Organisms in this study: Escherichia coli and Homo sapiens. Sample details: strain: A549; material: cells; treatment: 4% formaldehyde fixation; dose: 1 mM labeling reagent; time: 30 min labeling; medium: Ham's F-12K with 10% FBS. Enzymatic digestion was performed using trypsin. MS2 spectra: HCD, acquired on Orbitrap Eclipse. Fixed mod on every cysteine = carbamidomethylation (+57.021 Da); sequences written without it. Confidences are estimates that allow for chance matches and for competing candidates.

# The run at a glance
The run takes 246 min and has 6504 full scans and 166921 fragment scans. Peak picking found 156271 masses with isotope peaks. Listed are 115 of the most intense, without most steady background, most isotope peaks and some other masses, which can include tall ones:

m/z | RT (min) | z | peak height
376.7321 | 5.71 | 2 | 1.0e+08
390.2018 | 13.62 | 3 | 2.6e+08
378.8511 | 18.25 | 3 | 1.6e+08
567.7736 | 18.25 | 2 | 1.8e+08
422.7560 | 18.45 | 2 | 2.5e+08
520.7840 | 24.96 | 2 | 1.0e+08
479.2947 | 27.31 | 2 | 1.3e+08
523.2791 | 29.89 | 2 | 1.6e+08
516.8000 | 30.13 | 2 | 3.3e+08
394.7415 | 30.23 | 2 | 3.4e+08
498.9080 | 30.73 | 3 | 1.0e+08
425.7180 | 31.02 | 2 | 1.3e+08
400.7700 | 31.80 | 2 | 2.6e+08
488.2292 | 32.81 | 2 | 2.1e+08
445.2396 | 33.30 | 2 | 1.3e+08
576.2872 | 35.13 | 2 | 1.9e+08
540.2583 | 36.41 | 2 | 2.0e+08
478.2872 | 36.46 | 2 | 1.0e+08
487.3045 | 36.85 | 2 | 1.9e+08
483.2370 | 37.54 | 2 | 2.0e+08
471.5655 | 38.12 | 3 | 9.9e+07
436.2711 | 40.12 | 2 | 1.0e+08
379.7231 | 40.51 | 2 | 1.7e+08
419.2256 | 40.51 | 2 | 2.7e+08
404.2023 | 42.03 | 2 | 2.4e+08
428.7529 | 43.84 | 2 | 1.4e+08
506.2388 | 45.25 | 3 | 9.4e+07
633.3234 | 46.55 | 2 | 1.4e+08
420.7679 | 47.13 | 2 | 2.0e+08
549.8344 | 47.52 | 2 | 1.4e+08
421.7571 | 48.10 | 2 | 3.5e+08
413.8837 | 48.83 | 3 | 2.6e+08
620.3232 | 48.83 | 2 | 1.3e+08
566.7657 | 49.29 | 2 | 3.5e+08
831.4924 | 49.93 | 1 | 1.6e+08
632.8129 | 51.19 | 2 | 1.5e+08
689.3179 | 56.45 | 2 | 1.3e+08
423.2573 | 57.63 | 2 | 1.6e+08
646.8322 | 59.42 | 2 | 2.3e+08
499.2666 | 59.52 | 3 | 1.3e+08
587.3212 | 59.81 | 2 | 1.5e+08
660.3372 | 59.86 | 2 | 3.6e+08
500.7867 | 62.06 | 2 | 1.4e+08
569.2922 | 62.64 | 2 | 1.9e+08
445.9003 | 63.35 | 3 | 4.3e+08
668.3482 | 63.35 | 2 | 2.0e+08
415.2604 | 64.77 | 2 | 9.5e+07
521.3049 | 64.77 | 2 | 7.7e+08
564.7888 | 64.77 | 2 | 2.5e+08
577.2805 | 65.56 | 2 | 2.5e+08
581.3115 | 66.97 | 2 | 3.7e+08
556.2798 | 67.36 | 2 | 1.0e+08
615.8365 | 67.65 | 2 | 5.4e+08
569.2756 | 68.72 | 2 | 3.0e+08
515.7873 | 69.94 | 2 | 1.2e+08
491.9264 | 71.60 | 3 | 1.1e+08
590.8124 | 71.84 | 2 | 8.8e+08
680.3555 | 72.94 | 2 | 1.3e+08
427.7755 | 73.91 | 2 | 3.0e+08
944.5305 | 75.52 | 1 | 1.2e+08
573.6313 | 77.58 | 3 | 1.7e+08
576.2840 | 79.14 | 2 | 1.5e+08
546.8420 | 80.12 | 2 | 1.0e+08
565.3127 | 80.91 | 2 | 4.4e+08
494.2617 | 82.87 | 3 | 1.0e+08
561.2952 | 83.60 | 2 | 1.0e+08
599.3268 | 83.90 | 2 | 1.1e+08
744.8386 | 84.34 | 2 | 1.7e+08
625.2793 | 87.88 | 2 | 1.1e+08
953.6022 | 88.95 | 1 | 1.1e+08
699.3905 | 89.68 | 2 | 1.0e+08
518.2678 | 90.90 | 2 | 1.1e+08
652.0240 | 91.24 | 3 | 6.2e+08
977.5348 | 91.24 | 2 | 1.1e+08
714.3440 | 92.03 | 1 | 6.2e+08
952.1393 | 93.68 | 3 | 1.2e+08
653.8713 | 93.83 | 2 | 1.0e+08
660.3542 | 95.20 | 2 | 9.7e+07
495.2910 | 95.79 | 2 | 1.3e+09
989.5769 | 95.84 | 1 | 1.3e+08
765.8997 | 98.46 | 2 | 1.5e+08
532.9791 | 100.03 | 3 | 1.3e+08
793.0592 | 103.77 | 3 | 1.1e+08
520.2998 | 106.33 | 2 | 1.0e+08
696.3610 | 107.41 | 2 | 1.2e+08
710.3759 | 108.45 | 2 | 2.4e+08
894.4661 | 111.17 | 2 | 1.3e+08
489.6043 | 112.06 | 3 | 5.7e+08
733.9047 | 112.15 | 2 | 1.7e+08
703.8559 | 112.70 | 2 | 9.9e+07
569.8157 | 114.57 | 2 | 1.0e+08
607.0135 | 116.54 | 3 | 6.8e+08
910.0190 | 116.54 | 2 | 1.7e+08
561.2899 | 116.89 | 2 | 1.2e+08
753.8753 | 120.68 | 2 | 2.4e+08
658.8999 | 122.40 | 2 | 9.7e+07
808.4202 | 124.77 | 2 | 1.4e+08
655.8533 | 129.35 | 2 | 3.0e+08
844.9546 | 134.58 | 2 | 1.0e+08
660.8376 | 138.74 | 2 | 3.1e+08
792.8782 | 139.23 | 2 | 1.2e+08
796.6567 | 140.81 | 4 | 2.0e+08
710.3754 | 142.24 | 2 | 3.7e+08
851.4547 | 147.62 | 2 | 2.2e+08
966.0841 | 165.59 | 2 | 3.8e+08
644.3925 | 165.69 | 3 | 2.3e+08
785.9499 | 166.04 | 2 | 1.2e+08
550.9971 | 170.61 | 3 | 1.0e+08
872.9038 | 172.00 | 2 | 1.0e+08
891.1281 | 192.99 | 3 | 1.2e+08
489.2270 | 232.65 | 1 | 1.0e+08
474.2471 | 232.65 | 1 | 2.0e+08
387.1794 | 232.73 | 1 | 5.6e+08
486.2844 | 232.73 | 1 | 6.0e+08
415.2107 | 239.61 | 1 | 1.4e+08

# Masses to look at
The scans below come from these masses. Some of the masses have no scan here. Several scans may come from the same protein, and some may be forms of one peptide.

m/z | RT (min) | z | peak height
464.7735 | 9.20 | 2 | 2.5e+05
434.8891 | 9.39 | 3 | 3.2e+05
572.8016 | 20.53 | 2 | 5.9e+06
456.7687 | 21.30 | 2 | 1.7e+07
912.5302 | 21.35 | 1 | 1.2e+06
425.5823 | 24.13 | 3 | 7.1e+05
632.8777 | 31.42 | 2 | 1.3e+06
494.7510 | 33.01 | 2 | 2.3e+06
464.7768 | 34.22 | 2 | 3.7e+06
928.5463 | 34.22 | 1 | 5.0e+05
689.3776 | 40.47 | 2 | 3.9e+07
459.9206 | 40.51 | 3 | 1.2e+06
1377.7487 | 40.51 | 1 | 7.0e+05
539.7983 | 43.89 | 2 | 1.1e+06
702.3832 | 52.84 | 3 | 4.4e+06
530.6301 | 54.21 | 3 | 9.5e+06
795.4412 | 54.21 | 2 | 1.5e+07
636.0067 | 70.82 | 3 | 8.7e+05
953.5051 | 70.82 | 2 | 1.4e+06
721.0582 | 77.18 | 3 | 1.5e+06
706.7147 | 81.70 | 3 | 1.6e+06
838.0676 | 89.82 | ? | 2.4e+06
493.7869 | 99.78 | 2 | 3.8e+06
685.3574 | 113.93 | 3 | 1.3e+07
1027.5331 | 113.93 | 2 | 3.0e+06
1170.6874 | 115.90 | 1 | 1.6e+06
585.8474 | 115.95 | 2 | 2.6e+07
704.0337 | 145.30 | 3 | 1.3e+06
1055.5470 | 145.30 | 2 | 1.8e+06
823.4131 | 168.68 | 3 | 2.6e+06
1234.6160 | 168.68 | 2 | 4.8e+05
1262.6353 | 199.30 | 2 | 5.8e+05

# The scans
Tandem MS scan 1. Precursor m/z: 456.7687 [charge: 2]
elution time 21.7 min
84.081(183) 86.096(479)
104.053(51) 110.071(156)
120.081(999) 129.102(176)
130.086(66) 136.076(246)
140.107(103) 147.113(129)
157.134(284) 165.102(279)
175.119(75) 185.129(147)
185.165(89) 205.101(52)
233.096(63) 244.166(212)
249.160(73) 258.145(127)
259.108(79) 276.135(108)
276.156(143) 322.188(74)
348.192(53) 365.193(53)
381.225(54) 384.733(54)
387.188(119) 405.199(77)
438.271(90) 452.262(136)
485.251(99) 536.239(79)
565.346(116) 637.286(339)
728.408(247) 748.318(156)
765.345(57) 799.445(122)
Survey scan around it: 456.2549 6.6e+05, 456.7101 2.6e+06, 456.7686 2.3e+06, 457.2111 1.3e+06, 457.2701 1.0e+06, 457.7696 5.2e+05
Suggested sequence: LAYIAHPK, probability 0.99
Protein: Large ribosomal subunit protein eL29 (RPL29, P47914)
Peak assignments: y1 at 147.113, y2 at 244.166, y3 at 381.225, y4 at 452.262, y5 at 565.346, y6 at 728.408, y7 at 799.445, b2 at 185.129, b3 at 348.192, y1-H2O at 129.102, y1-NH3 at 130.086, a2 at 157.134, internal IAH at 322.188, internal YIAH at 485.251, Imm-K-NH3 at 84.081, Imm-L/I at 86.096, Imm-H at 110.071, Imm-Y at 136.076
Probable second peptide in the scan: FQTMEEK [z=2] - b2 at 276.135, y2 at 276.156, y3 at 405.199, y4 at 536.239, y5 at 637.286, y6 at 765.345

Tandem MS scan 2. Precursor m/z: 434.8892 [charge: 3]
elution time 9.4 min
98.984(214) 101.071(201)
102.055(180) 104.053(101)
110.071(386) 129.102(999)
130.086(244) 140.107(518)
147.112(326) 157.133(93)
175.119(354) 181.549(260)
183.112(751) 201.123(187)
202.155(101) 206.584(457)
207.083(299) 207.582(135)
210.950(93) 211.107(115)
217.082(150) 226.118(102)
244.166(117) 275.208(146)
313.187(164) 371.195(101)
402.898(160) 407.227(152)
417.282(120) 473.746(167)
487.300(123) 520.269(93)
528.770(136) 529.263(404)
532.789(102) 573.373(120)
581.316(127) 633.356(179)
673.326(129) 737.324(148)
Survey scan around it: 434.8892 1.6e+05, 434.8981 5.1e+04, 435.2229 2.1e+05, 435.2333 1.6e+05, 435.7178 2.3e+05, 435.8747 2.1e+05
Suggested sequence: EVQDEEK[+56.0262]NKK, probability 0.35
Protein: NAD(P)H dehydrogenase [quinone] 1 (NQO1, P15559), if the peptide is right
Peak assignments: y1 at 147.112, y2 at 275.208, y4 at 573.373, y7++ at 473.746, y1-H2O at 129.102, y1-NH3 at 130.086, y6-H2O++ at 407.227, y8-H2O++ at 528.770, y8-NH3++ at 529.263, b2-H2O at 211.107, a1 at 102.055, a2 at 201.123, Imm-Q at 101.071

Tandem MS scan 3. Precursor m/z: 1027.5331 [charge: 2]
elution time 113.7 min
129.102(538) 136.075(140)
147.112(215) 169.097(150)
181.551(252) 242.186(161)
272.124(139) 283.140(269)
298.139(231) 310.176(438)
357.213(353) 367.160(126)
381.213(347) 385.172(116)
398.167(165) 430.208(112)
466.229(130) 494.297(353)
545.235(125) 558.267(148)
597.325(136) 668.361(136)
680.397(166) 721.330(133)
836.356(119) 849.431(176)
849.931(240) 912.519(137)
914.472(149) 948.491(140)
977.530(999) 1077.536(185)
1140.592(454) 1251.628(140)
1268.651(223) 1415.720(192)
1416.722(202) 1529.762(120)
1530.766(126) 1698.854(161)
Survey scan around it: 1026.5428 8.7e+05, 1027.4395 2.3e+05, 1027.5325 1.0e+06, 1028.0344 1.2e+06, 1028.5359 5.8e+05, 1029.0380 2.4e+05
Suggested sequence: LKDPANFQYPAESVLAYK, probability 0.99
Protein: NAD(P)H dehydrogenase [quinone] 1 (NQO1, P15559)
Peak assignments: y1 at 147.112, y2 at 310.176, y3 at 381.213, y4 at 494.297, y6 at 680.397, y9 at 977.530, y10 at 1140.592, y11 at 1268.651, y12 at 1415.720, y13 at 1529.762, y15++ at 849.431, b2 at 242.186, b3 at 357.213, b8 at 914.472, b9 at 1077.536, y1-H2O at 129.102, y11-NH3 at 1251.628, internal PA at 169.097, internal PAN at 283.140, internal PAE at 298.139, internal PAES at 385.172, internal DPAN at 398.167, internal PANF at 430.208, internal PANFQ at 558.267, internal PAESVL at 597.325, internal PANFQY at 721.330, Imm-Y at 136.075, y15++ M+1 at 849.931, y12 M+1 at 1416.722, y13 M+1 at 1530.766

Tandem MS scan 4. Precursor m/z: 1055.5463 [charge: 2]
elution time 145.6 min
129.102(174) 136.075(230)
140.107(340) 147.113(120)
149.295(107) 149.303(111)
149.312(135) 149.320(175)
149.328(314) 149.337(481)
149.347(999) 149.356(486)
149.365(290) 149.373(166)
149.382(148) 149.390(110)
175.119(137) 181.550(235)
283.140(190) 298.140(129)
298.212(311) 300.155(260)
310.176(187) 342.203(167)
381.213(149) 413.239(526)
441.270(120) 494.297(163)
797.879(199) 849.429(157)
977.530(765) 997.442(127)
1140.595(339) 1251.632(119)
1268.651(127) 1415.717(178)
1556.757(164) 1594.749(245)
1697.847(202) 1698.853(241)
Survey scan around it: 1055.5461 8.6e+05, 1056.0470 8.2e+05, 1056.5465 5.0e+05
Relative to scan 3, this peptide measures about 56.03 Da heavier. Recurring here: scan 3's y2, y3, y4, y9, y10, y11, y12 and y15++. Shifted by that mass: that scan's b2 to 298.212, b3 to 413.239.
Suggested sequence: LK[+56.0262]DPANFQYPAESVLAYK, probability 0.90
Protein: NAD(P)H dehydrogenase [quinone] 1 (NQO1, P15559)
Peak assignments: y1 at 147.113, y2 at 310.176, y3 at 381.213, y4 at 494.297, y9 at 977.530, y10 at 1140.595, y11 at 1268.651, y12 at 1415.717, y15 at 1697.847, y15++ at 849.429, b2 at 298.212, b3 at 413.239, y1-H2O at 129.102, y11-NH3 at 1251.632, internal PAN at 283.140, internal PAE at 298.140, Imm-Y at 136.075, y15 M+1 at 1698.853

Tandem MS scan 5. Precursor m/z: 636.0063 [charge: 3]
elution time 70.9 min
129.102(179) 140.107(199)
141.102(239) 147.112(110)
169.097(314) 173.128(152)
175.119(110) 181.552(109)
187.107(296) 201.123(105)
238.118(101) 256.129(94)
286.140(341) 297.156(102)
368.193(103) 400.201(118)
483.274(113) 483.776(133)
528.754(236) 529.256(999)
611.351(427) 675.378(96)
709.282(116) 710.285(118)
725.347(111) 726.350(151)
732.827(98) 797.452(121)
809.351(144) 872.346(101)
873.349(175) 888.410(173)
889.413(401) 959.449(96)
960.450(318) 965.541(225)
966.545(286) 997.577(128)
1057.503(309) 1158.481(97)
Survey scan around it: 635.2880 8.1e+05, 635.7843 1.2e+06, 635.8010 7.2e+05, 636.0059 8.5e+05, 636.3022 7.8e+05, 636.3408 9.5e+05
Suggested sequence: DQTK[+56.0262]AQAAAPASVPAQAPK, probability 0.40
Protein: Large ribosomal subunit protein eL29 (RPL29, P47914), if the peptide is right
Peak assignments: y1 at 147.112, y6 at 611.351, y8 at 797.452, y10 at 965.541, y10++ at 483.274, b7++ at 400.201, y1-H2O at 129.102, b4-H2O++ at 256.129, internal PAQ at 297.156, internal PAQA at 368.193, y10++ M+1 at 483.776

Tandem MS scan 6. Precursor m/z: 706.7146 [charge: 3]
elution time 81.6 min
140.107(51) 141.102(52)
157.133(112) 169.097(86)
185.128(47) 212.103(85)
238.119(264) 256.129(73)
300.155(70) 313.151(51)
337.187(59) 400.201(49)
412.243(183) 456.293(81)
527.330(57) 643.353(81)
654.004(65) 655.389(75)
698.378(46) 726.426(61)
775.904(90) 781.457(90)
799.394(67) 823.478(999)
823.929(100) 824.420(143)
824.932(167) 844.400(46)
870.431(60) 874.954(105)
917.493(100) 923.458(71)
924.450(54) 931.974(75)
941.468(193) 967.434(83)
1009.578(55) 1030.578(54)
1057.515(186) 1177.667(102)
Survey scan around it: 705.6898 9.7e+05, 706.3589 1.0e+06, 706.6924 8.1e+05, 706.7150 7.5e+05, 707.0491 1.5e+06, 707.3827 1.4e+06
Suggested sequence: DQTK[+56.0262]AQAAAPASVPAQAPK[+56.0262]R, probability 0.35
Protein: Large ribosomal subunit protein eL29 (RPL29, P47914), if the peptide is right
Peak assignments: y3 at 456.293, y4 at 527.330, y5 at 655.389, y6 at 726.426, y7 at 823.478, y7++ at 412.243, y9 at 1009.578, y11 at 1177.667, b7 at 799.394, b7++ at 400.201, b8 at 870.431, b9 at 941.468, b4-H2O++ at 256.129, b9-H2O at 923.458, b9-NH3 at 924.450, internal AP-CO at 141.102, internal AP at 169.097

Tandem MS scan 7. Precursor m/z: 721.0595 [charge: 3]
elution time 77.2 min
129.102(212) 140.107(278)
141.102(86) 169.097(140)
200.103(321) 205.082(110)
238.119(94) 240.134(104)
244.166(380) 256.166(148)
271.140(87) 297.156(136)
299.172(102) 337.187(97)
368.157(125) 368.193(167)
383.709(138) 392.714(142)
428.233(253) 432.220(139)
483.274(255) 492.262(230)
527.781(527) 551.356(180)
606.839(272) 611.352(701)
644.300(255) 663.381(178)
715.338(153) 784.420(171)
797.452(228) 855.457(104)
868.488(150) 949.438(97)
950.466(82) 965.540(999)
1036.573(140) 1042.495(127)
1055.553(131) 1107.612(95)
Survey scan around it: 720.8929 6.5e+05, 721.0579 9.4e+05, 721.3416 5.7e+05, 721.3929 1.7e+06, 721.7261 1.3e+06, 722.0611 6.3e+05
Suggested sequence: AK[+56.0262]DQTK[+56.0262]AQAAAPASVPAQAPK, probability 0.75
Protein: Large ribosomal subunit protein eL29 (RPL29, P47914), if the peptide is right
Peak assignments: y2 at 244.166, y6 at 611.352, y8 at 797.452, y9 at 868.488, y10 at 965.540, y10++ at 483.274, y11 at 1036.573, y12 at 1107.612, b2 at 256.166, b6 at 784.420, b6++ at 392.714, b7 at 855.457, b7++ at 428.233, b8++ at 492.262, b9++ at 527.781, y1-H2O at 129.102, b6-H2O++ at 383.709, internal AP-CO at 141.102, internal AP at 169.097, internal AQ at 200.103, internal AAP at 240.134, internal AQA at 271.140, internal PAQ at 297.156, internal PAQA at 368.193

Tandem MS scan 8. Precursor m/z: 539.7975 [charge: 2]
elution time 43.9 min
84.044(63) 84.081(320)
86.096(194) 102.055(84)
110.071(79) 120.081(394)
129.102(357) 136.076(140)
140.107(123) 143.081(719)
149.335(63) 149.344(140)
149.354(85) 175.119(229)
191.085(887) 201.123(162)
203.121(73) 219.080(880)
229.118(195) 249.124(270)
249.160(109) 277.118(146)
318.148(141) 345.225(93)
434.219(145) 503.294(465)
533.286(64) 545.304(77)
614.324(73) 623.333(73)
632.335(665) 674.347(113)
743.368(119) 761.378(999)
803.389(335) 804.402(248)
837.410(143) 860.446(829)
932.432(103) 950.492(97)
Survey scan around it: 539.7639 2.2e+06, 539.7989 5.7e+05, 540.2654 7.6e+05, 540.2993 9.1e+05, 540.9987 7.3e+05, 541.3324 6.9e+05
Suggested sequence: KLDDTK[+56.0262]FR, probability 0.40
Protein: Serine/arginine-rich splicing factor 9 (SRSF9, Q13242), if the peptide is right
Peak assignments: y1 at 175.119, y6 at 837.410, y7 at 950.492, Imm-K-NH3 at 84.081, Imm-L/I at 86.096, Imm-F at 120.081

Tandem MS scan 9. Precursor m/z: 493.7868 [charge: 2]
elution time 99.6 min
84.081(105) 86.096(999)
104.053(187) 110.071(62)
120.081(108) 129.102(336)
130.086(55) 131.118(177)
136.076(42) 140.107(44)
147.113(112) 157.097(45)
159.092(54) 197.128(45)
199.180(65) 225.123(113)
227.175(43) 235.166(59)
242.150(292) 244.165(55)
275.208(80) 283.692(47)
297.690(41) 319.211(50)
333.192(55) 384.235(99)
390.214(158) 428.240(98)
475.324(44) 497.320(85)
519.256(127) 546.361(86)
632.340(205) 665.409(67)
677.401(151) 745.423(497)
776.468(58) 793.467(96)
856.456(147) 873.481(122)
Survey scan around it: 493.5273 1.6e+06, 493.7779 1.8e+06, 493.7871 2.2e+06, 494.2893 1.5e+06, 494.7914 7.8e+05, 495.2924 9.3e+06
Suggested sequence: IQILEGWK, probability 0.99
Protein: NAD(P)H dehydrogenase [quinone] 1 (NQO1, P15559)
Peak assignments: y1 at 147.113, y2 at 333.192, y3 at 390.214, y4 at 519.256, y5 at 632.340, y6 at 745.423, y7 at 873.481, b2 at 242.150, y1-H2O at 129.102, y1-NH3 at 130.086, y7-NH3 at 856.456, y7-H2O++ at 428.240, b2-NH3 at 225.123, internal IL-CO at 199.180, internal IL at 227.175, Imm-K-NH3 at 84.081, Imm-L/I at 86.096, Imm-W at 159.092
Probable second peptide in the scan: LNRLPAAGVGDMVMATVKK [z=4] - y2 at 275.208, b3 at 384.235, y4 at 475.324, b4 at 497.320, y5 at 546.361, b6 at 665.409, y6 at 677.401, y7 at 776.468, b8 at 793.467

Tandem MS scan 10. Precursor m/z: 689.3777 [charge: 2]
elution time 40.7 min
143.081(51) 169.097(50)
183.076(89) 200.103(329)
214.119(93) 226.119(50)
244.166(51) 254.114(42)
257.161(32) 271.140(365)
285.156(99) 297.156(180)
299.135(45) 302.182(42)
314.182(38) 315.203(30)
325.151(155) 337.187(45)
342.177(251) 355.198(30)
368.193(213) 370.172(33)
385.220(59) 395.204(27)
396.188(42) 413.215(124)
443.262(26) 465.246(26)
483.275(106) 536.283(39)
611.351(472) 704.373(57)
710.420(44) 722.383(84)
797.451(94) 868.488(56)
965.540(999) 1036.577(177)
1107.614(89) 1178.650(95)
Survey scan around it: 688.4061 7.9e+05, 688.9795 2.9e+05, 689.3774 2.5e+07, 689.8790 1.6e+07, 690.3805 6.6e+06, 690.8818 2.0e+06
Suggested sequence: AQAAAPASVPAQAPK, probability 0.99
Protein: Large ribosomal subunit protein eL29 (RPL29, P47914)
Peak assignments: y2 at 244.166, y3 at 315.203, y4 at 443.262, y6 at 611.351, y7 at 710.420, y8 at 797.451, y9 at 868.488, y10 at 965.540, y10++ at 483.275, y11 at 1036.577, y12 at 1107.614, y13 at 1178.650, b2 at 200.103, b3 at 271.140, b4 at 342.177, b5 at 413.215, b2-NH3 at 183.076, b3-NH3 at 254.114, b4-NH3 at 325.151, b5-H2O at 395.204, b5-NH3 at 396.188, a4 at 314.182, a5 at 385.220, internal AA at 143.081, internal AP at 169.097, internal AAA at 214.119, internal PAQ at 297.156, internal PASV at 355.198, internal PAQA at 368.193, internal PAQAP at 465.246

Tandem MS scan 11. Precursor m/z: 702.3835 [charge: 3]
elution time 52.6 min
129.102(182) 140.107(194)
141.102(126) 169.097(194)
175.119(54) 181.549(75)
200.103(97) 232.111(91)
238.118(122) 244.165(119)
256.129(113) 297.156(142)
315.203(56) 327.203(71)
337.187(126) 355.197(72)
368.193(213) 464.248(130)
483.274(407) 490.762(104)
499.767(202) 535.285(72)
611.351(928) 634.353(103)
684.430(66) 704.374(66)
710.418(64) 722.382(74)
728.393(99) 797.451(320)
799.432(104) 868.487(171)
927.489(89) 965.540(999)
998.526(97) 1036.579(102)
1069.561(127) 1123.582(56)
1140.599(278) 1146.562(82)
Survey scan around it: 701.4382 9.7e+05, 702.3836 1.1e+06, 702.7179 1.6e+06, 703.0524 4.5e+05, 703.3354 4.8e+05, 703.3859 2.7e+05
Compared with scan 10, this peptide measures about 727.39 Da heavier. Recurring here: scan 10's y3, y6, y7, y8, y9, y10, y10++ and y11. Shifted by that mass: that scan's b2 to 927.489 (b8 here), b3 to 998.526 (b9 here), b4 to 1069.561 (b10 here), b5 to 1140.599 (b11 here).
Suggested sequence: AKDQTK[+56.0262]AQAAAPASVPAQAPK, probability 0.85; AK[+56.0262]DQTKAQAAAPASVPAQAPK, probability 0.05
Protein: Large ribosomal subunit protein eL29 (RPL29, P47914)
Peak assignments (first sequence): y2 at 244.165, y3 at 315.203, y6 at 611.351, y7 at 710.418, y8 at 797.451, y9 at 868.487, y10 at 965.540, y10++ at 483.274, y11 at 1036.579, b6 at 728.393, b7 at 799.432, b8 at 927.489, b8++ at 464.248, b9 at 998.526, b9++ at 499.767, b10 at 1069.561, b10++ at 535.285, b11 at 1140.599, y1-H2O at 129.102, b3-H2O at 297.156, b9-H2O++ at 490.762, b11-NH3 at 1123.582, internal AP-CO at 141.102, internal AP at 169.097, internal AQ at 200.103, internal PAS-H2O at 238.118, internal PAS at 256.129, internal PASV at 355.197, internal PAQA at 368.193

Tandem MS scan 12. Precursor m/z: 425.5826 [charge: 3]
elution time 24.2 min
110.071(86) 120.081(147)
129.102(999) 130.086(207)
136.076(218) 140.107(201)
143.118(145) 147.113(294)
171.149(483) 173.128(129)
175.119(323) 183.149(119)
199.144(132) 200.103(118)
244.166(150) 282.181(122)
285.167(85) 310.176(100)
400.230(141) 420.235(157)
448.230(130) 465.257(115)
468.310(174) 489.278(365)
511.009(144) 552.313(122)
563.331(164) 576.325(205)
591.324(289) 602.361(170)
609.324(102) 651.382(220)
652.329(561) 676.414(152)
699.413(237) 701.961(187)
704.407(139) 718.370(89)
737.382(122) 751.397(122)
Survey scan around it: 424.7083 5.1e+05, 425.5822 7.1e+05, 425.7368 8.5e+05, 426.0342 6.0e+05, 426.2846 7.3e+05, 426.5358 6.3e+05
Suggested sequence: RQYKPLSLNR, probability 0.99
Protein: Large ribosomal subunit protein uL15m (MRPL15, Q9P015)
Peak assignments: y1 at 175.119, y4 at 489.278, y5 at 602.361, y6 at 699.413, b2 at 285.167, b3 at 448.230, b4 at 576.325, a3 at 420.235, Imm-Y at 136.076

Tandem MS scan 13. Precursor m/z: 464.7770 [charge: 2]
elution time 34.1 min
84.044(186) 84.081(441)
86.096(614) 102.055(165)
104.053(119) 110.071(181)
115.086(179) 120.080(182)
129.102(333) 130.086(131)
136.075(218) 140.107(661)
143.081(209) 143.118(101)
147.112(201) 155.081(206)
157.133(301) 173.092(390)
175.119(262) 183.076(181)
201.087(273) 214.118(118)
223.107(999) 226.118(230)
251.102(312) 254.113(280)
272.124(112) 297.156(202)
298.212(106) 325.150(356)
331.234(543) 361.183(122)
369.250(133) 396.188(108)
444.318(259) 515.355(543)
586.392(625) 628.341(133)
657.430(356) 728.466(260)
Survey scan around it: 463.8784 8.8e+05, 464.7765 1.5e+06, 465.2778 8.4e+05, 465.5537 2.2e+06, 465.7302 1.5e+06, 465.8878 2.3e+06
Suggested sequence: EAAAAALK[+56.0262]K, probability 0.90
Protein: NAD(P)H dehydrogenase [quinone] 1 (NQO1, P15559) (or a close relative)
Peak assignments: y1 at 147.112, y2 at 331.234, y3 at 444.318, y4 at 515.355, y5 at 586.392, y6 at 657.430, y7 at 728.466, b2 at 201.087, b3 at 272.124, y1-H2O at 129.102, y1-NH3 at 130.086, b2-H2O at 183.076, b3-H2O at 254.113, b4-H2O at 325.150, b5-H2O at 396.188, a1 at 102.055, a2 at 173.092, internal AA-CO at 115.086, internal AA at 143.081, internal AAA at 214.118, internal LK[+56.0262] at 298.212, internal ALK[+56.0262] at 369.250, Imm-E-H2O at 84.044, Imm-K-NH3 at 84.081, Imm-L/I at 86.096

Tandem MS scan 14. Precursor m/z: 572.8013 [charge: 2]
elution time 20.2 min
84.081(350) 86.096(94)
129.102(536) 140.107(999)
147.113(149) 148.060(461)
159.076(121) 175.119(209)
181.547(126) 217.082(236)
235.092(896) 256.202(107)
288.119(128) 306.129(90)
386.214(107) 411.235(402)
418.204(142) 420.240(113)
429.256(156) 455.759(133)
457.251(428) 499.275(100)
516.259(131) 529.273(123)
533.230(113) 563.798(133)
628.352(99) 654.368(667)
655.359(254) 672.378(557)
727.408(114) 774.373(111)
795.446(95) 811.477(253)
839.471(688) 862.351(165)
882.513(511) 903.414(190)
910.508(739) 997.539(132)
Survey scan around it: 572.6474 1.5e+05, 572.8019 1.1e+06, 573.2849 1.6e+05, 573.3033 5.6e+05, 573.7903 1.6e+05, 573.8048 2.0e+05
Suggested sequence: RTQAPTK[+56.0262]ASE, probability 0.90
Protein: Large ribosomal subunit protein eL29 (RPL29, P47914)
Peak assignments: y1 at 148.060, y2 at 235.092, y3 at 306.129, b3 at 386.214, b4 at 457.251, b7 at 839.471, b7++ at 420.240, b8 at 910.508, b8++ at 455.759, b9 at 997.539, b9++ at 499.275, y2-H2O at 217.082, y3-H2O at 288.119, b7-H2O++ at 411.235, a4 at 429.256, a7 at 811.477, a8 at 882.513, parent-H2O++ at 563.798, internal AS at 159.076

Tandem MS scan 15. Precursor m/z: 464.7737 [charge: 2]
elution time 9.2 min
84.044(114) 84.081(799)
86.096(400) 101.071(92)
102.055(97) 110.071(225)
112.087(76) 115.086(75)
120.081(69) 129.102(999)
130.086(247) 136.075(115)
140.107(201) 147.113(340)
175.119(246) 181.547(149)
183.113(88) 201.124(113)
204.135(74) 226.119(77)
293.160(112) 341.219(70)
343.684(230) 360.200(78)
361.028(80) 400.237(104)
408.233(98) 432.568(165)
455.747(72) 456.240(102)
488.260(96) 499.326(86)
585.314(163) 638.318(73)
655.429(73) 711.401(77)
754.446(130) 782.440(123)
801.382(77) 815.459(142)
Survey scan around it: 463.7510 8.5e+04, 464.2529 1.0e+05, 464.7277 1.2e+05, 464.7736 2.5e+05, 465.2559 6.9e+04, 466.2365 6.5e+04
Suggested sequence: LCRPK[+56.0262]AK, probability 0.90
Protein: Large ribosomal subunit protein eL29 (RPL29, P47914)
Peak assignments: y1 at 147.113, y4 at 499.326, y5 at 655.429, y6 at 815.459, y6++ at 408.233, b5 at 711.401, b6 at 782.440, y1-H2O at 129.102, y1-NH3 at 130.086, y2-NH3 at 201.124, a6 at 754.446, Imm-K-NH3 at 84.081, Imm-L/I at 86.096, Imm-R-NH3 at 112.087

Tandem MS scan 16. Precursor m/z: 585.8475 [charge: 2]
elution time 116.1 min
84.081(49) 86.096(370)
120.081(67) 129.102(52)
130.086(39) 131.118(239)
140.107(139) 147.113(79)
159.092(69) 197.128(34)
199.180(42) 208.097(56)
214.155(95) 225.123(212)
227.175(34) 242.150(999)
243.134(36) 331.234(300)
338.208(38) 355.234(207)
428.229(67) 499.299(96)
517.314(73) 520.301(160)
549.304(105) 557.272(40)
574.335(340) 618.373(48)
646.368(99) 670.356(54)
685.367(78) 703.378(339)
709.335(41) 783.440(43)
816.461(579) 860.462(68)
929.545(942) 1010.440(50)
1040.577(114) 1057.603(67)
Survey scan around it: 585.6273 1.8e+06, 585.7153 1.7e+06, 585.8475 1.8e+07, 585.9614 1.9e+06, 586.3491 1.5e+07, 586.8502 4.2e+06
Compared with scan 9, the neutral mass is about 184.12 Da heavier. Recurring here: scan 9's b2 and y1. Shifted by that mass: scan 9's y2 to 517.314 (y3 here), y3 to 574.335 (y4 here), y4 to 703.378 (y5 here), y5 to 816.461 (y6 here), y6 to 929.545 (y7 here).
Suggested sequence: IQILEGWK[+56.0262]K, probability 0.90
Protein: NAD(P)H dehydrogenase [quinone] 1 (NQO1, P15559)
Peak assignments: y1 at 147.113, y2 at 331.234, y3 at 517.314, y4 at 574.335, y5 at 703.378, y6 at 816.461, y7 at 929.545, y8 at 1057.603, b2 at 242.150, b3 at 355.234, y1-H2O at 129.102, y1-NH3 at 130.086, y3-H2O at 499.299, y5-H2O at 685.367, y8-NH3 at 1040.577, y8-H2O++ at 520.301, b2-NH3 at 225.123, b3-NH3 at 338.208, a2 at 214.155, internal IL-CO at 199.180, internal IL at 227.175, internal LE at 243.134, internal GWK[+56.0262] at 428.229, internal EGWK[+56.0262] at 557.272, Imm-K-NH3 at 84.081, Imm-L/I at 86.096, Imm-W at 159.092

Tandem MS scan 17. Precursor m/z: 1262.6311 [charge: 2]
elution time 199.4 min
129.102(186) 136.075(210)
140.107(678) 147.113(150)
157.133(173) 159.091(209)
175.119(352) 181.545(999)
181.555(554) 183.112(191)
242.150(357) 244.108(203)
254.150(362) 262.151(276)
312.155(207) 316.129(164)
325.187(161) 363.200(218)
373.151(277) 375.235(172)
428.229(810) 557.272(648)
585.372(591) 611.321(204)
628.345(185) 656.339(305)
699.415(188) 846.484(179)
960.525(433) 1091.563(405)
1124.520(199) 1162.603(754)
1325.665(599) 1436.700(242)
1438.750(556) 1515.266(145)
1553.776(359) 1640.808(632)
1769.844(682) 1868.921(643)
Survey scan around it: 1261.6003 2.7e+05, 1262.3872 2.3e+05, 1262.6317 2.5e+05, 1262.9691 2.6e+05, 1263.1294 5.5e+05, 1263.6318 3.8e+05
Suggested sequence: K[+56.0262]GWEVVESDLYAMNFNPIISR, probability 0.75; [+56.0262]-KGWEVVESDLYAMNFNPIISR, probability 0.15
Protein: NAD(P)H dehydrogenase [quinone] 1 (NQO1, P15559)
Peak assignments (first sequence): y1 at 175.119, y2 at 262.151, y3 at 375.235, y5 at 585.372, y6 at 699.415, y7 at 846.484, y8 at 960.525, y9 at 1091.563, y10 at 1162.603, y11 at 1325.665, y12 at 1438.750, y13 at 1553.776, y14 at 1640.808, y15 at 1769.844, y16 at 1868.921, b2 at 242.150, b3 at 428.229, b4 at 557.272, b5 at 656.339, a1 at 157.133, a5 at 628.345, internal GW at 244.108, internal WE at 316.129, internal NPI at 325.187, internal GWE at 373.151, Imm-Y at 136.075, Imm-W at 159.091

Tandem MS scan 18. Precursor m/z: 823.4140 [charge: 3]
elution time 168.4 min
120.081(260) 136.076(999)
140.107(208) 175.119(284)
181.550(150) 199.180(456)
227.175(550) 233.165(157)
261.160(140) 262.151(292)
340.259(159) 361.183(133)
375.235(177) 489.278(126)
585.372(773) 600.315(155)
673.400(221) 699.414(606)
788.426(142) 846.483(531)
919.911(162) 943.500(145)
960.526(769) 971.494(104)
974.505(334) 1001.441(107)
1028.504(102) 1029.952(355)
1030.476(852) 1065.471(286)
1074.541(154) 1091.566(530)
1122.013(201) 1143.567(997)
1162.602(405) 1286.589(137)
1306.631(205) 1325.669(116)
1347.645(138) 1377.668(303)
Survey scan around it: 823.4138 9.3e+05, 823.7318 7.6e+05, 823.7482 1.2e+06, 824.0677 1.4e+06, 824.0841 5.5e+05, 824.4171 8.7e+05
Suggested sequence: KGWEVVESDLYAMNFNPIISR, probability 0.99
Protein: NAD(P)H dehydrogenase [quinone] 1 (NQO1, P15559)
Peak assignments: y1 at 175.119, y2 at 262.151, y3 at 375.235, y5 at 585.372, y6 at 699.414, y7 at 846.483, y8 at 960.526, y9 at 1091.566, y10 at 1162.602, y11 at 1325.669, b5 at 600.315, b9 at 1030.476, b10 at 1143.567, b11 at 1306.631, b12 at 1377.668, y8-NH3 at 943.500, y9-NH3 at 1074.541, Imm-F at 120.081, Imm-Y at 136.076
Probable second peptide in the scan: LLLAGYDDFNCNVWDALKADR [z=3] - b2 at 227.175, b3 at 340.259, y3 at 361.183, y4 at 489.278, y6 at 673.400, y7 at 788.426, y8 at 974.505, y11 at 1347.645

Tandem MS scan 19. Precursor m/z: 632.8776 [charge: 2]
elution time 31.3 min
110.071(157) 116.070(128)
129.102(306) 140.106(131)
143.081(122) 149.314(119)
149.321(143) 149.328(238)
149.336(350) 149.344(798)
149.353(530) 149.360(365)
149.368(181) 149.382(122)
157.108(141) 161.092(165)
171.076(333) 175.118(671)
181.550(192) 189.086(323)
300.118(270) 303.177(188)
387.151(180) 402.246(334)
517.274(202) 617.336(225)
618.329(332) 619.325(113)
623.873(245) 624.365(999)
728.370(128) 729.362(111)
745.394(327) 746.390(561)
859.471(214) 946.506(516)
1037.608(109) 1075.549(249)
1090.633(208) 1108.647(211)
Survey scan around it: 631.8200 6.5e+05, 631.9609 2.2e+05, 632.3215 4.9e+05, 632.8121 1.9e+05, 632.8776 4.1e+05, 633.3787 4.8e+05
Suggested sequence: RALIVLAHSER, probability 0.90
Protein: NAD(P)H dehydrogenase [quinone] 1 (NQO1, P15559)
Peak assignments: y1 at 175.118, y9 at 1037.608, y10 at 1108.647, b10 at 1090.633, y1-H2O at 157.108, parent-H2O++ at 623.873, parent-NH3++ at 624.365, Imm-H at 110.071

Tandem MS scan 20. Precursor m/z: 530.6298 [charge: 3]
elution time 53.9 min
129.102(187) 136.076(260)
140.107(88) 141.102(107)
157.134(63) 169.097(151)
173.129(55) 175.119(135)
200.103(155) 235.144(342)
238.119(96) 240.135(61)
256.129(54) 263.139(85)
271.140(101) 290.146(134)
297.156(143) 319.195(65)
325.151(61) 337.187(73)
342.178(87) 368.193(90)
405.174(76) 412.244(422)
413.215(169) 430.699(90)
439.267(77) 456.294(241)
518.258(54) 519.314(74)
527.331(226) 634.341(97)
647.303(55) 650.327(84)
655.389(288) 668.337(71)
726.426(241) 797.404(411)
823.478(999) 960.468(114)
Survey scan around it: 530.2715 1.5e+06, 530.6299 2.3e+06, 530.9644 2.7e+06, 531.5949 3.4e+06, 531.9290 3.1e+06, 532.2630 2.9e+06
Against scan 10, this peptide measures about 212.13 Da heavier. The peaks in common include that scan's b2, b3, b4 and b5. Shifted by that mass: that scan's y2 to 456.294 (y3 here), y3 to 527.331 (y4 here), y4 to 655.389 (y5 here), y6 to 823.478 (y7 here).
Suggested sequence: AQAAAPASVPAQAPK[+56.0262]R, probability 0.90
Protein: Large ribosomal subunit protein eL29 (RPL29, P47914)
Peak assignments: y1 at 175.119, y3 at 456.294, y4 at 527.331, y5 at 655.389, y6 at 726.426, y7 at 823.478, y7++ at 412.244, b2 at 200.103, b3 at 271.140, b4 at 342.178, b5 at 413.215, b8 at 668.337, y3-NH3 at 439.267, b4-NH3 at 325.151, b8-H2O at 650.327, internal AP-CO at 141.102, internal AP at 169.097, internal PAS-H2O at 238.119, internal AAP at 240.135, internal PAS at 256.129, internal PAQ at 297.156, internal PAQA at 368.193

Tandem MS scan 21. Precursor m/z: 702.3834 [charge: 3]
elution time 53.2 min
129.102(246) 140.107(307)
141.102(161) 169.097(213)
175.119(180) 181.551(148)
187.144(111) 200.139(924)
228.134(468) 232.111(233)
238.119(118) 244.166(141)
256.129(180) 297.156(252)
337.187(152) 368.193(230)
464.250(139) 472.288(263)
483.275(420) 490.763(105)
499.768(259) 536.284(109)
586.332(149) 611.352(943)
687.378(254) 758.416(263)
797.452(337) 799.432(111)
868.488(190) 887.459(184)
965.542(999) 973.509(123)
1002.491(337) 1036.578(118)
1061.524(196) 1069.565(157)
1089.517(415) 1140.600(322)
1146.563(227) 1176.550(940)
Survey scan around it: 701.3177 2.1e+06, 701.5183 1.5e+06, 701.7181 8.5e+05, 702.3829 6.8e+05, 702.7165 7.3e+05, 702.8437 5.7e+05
The same precursor as scan 11. Shared peaks include scan 11's b11, y2, y6, y8, y9, y10, y10++ and y11.
Suggested sequence: AKDQTK[+56.0262]AQAAAPASVPAQAPK, probability 0.80
Protein: Large ribosomal subunit protein eL29 (RPL29, P47914), if the peptide is right
Peak assignments: y2 at 244.166, y6 at 611.352, y8 at 797.452, y9 at 868.488, y10 at 965.542, y10++ at 483.275, y11 at 1036.578, b2 at 200.139, b7 at 799.432, b8++ at 464.250, b9++ at 499.768, b10 at 1069.565, b11 at 1140.600, y1-H2O at 129.102, b3-H2O at 297.156, b9-H2O++ at 490.763, b18-NH3++ at 887.459, internal AP-CO at 141.102, internal AP at 169.097, internal PAS-H2O at 238.119, internal PAS at 256.129, internal PAQA at 368.193

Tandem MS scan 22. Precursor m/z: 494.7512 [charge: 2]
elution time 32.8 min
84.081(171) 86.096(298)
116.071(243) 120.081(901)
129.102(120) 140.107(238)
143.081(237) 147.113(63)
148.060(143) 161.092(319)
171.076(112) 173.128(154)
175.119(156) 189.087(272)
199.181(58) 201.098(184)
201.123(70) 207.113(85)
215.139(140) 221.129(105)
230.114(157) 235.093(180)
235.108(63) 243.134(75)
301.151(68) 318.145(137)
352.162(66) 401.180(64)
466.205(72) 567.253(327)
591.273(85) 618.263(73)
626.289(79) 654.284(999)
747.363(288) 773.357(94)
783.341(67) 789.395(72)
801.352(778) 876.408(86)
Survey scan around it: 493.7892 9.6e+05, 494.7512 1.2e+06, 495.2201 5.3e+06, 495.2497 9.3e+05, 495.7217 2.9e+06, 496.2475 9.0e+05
Suggested sequence: TQAPTK[+56.0262]ASE, probability 0.40
Protein: Large ribosomal subunit protein eL29 (RPL29, P47914), if the peptide is right
Peak assignments: y1 at 148.060, y2 at 235.093, b2 at 230.114, b3 at 301.151

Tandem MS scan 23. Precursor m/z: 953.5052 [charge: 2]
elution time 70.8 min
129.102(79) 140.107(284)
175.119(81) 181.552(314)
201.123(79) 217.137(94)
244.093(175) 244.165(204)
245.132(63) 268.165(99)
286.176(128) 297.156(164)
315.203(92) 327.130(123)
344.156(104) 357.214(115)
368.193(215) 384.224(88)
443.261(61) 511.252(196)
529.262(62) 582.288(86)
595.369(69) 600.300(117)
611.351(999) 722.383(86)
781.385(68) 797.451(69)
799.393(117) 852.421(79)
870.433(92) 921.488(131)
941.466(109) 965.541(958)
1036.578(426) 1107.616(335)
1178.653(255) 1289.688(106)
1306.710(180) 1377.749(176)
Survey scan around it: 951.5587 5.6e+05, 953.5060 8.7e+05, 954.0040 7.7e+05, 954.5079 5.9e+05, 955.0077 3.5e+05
Relative to scan 11, this peptide measures about 199.13 Da lighter. Recurring here: scan 11's y2, y3, y6, y8, y10 and y11. Shifted by that mass: that scan's b6 to 529.262 (b4 here), b7 to 600.300 (b5 here), b9 to 799.393 (b7 here), b10 to 870.433 (b8 here), b11 to 941.466 (b9 here).
Suggested sequence: DQTK[+56.0262]AQAAAPASVPAQAPK, probability 0.90
Protein: Large ribosomal subunit protein eL29 (RPL29, P47914)
Peak assignments: y2 at 244.165, y3 at 315.203, y4 at 443.261, y6 at 611.351, y8 at 797.451, y10 at 965.541, y11 at 1036.578, y12 at 1107.616, y13 at 1178.653, y14 at 1306.710, y15 at 1377.749, b2 at 244.093, b4 at 529.262, b5 at 600.300, b7 at 799.393, b8 at 870.433, b9 at 941.466, y1-H2O at 129.102, y14-NH3 at 1289.688, b3-H2O at 327.130, b4-H2O at 511.252, b5-H2O at 582.288, b7-H2O at 781.385, b8-H2O at 852.421, internal VPA at 268.165, internal TK[+56.0262] at 286.176, internal PAQ at 297.156, internal TK[+56.0262]A at 357.214, internal PAQA at 368.193, internal K[+56.0262]AQ at 384.224

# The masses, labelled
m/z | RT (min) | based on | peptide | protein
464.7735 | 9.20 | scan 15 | LCRPK[+56.0262]AK | RPL29
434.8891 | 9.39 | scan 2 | EVQDEEK[+56.0262]NKK (only a guess) | NQO1, if the peptide is right
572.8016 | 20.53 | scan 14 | RTQAPTK[+56.0262]ASE | RPL29
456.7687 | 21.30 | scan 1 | LAYIAHPK | RPL29
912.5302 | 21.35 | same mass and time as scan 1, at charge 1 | LAYIAHPK | RPL29
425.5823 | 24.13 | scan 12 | RQYKPLSLNR | MRPL15
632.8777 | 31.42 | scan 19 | RALIVLAHSER | NQO1
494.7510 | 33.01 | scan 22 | TQAPTK[+56.0262]ASE (only a guess) | RPL29, if the peptide is right
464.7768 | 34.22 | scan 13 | EAAAAALK[+56.0262]K | NQO1 (or a close relative)
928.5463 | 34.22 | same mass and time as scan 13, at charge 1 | EAAAAALK[+56.0262]K | NQO1 (or a close relative)
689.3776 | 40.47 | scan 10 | AQAAAPASVPAQAPK | RPL29
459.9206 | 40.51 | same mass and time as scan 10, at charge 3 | AQAAAPASVPAQAPK | RPL29
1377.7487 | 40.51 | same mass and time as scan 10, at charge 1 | AQAAAPASVPAQAPK | RPL29
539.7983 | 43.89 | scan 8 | KLDDTK[+56.0262]FR (only a guess) | SRSF9, if the peptide is right
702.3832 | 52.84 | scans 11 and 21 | AKDQTK[+56.0262]AQAAAPASVPAQAPK (site uncertain) | RPL29
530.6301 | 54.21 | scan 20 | AQAAAPASVPAQAPK[+56.0262]R | RPL29
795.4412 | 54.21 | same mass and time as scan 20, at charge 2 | AQAAAPASVPAQAPK[+56.0262]R | RPL29
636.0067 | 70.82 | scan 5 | DQTK[+56.0262]AQAAAPASVPAQAPK (only a guess) | RPL29, if the peptide is right
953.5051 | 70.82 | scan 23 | DQTK[+56.0262]AQAAAPASVPAQAPK | RPL29
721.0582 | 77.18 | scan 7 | AK[+56.0262]DQTK[+56.0262]AQAAAPASVPAQAPK (uncertain) | RPL29, if the peptide is right
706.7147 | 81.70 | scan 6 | DQTK[+56.0262]AQAAAPASVPAQAPK[+56.0262]R (only a guess) | RPL29, if the peptide is right
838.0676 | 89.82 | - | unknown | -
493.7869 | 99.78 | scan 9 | IQILEGWK | NQO1
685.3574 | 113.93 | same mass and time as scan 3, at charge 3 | LKDPANFQYPAESVLAYK | NQO1
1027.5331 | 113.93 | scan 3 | LKDPANFQYPAESVLAYK | NQO1
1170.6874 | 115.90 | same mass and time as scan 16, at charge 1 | IQILEGWK[+56.0262]K | NQO1
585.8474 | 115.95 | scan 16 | IQILEGWK[+56.0262]K | NQO1
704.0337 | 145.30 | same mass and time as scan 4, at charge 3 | LK[+56.0262]DPANFQYPAESVLAYK | NQO1
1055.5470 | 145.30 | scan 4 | LK[+56.0262]DPANFQYPAESVLAYK | NQO1
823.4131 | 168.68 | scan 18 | KGWEVVESDLYAMNFNPIISR | NQO1
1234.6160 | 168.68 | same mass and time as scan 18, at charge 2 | KGWEVVESDLYAMNFNPIISR | NQO1
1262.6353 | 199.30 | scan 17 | K[+56.0262]GWEVVESDLYAMNFNPIISR (site uncertain) | NQO1

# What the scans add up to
- Scans 1, 10, 11, 14, 15, 20 and 23: 7 peptides of Large ribosomal subunit protein eL29 (RPL29, P47914). These scans cover residues 96-103, 118-124 and 129-159 of its 159 residues. Scans 5, 6, 7, 21 and 22 may belong here too.
- Scans 3, 4, 9, 13, 16, 17, 18 and 19: 6 peptides of NAD(P)H dehydrogenase [quinone] 1 (NQO1, P15559). These scans cover residues 5-15, 24-53, 60-77 and 202-210 of its 274 residues. 1 of the peptides could also come from a close relative. Scan 2 may belong here too.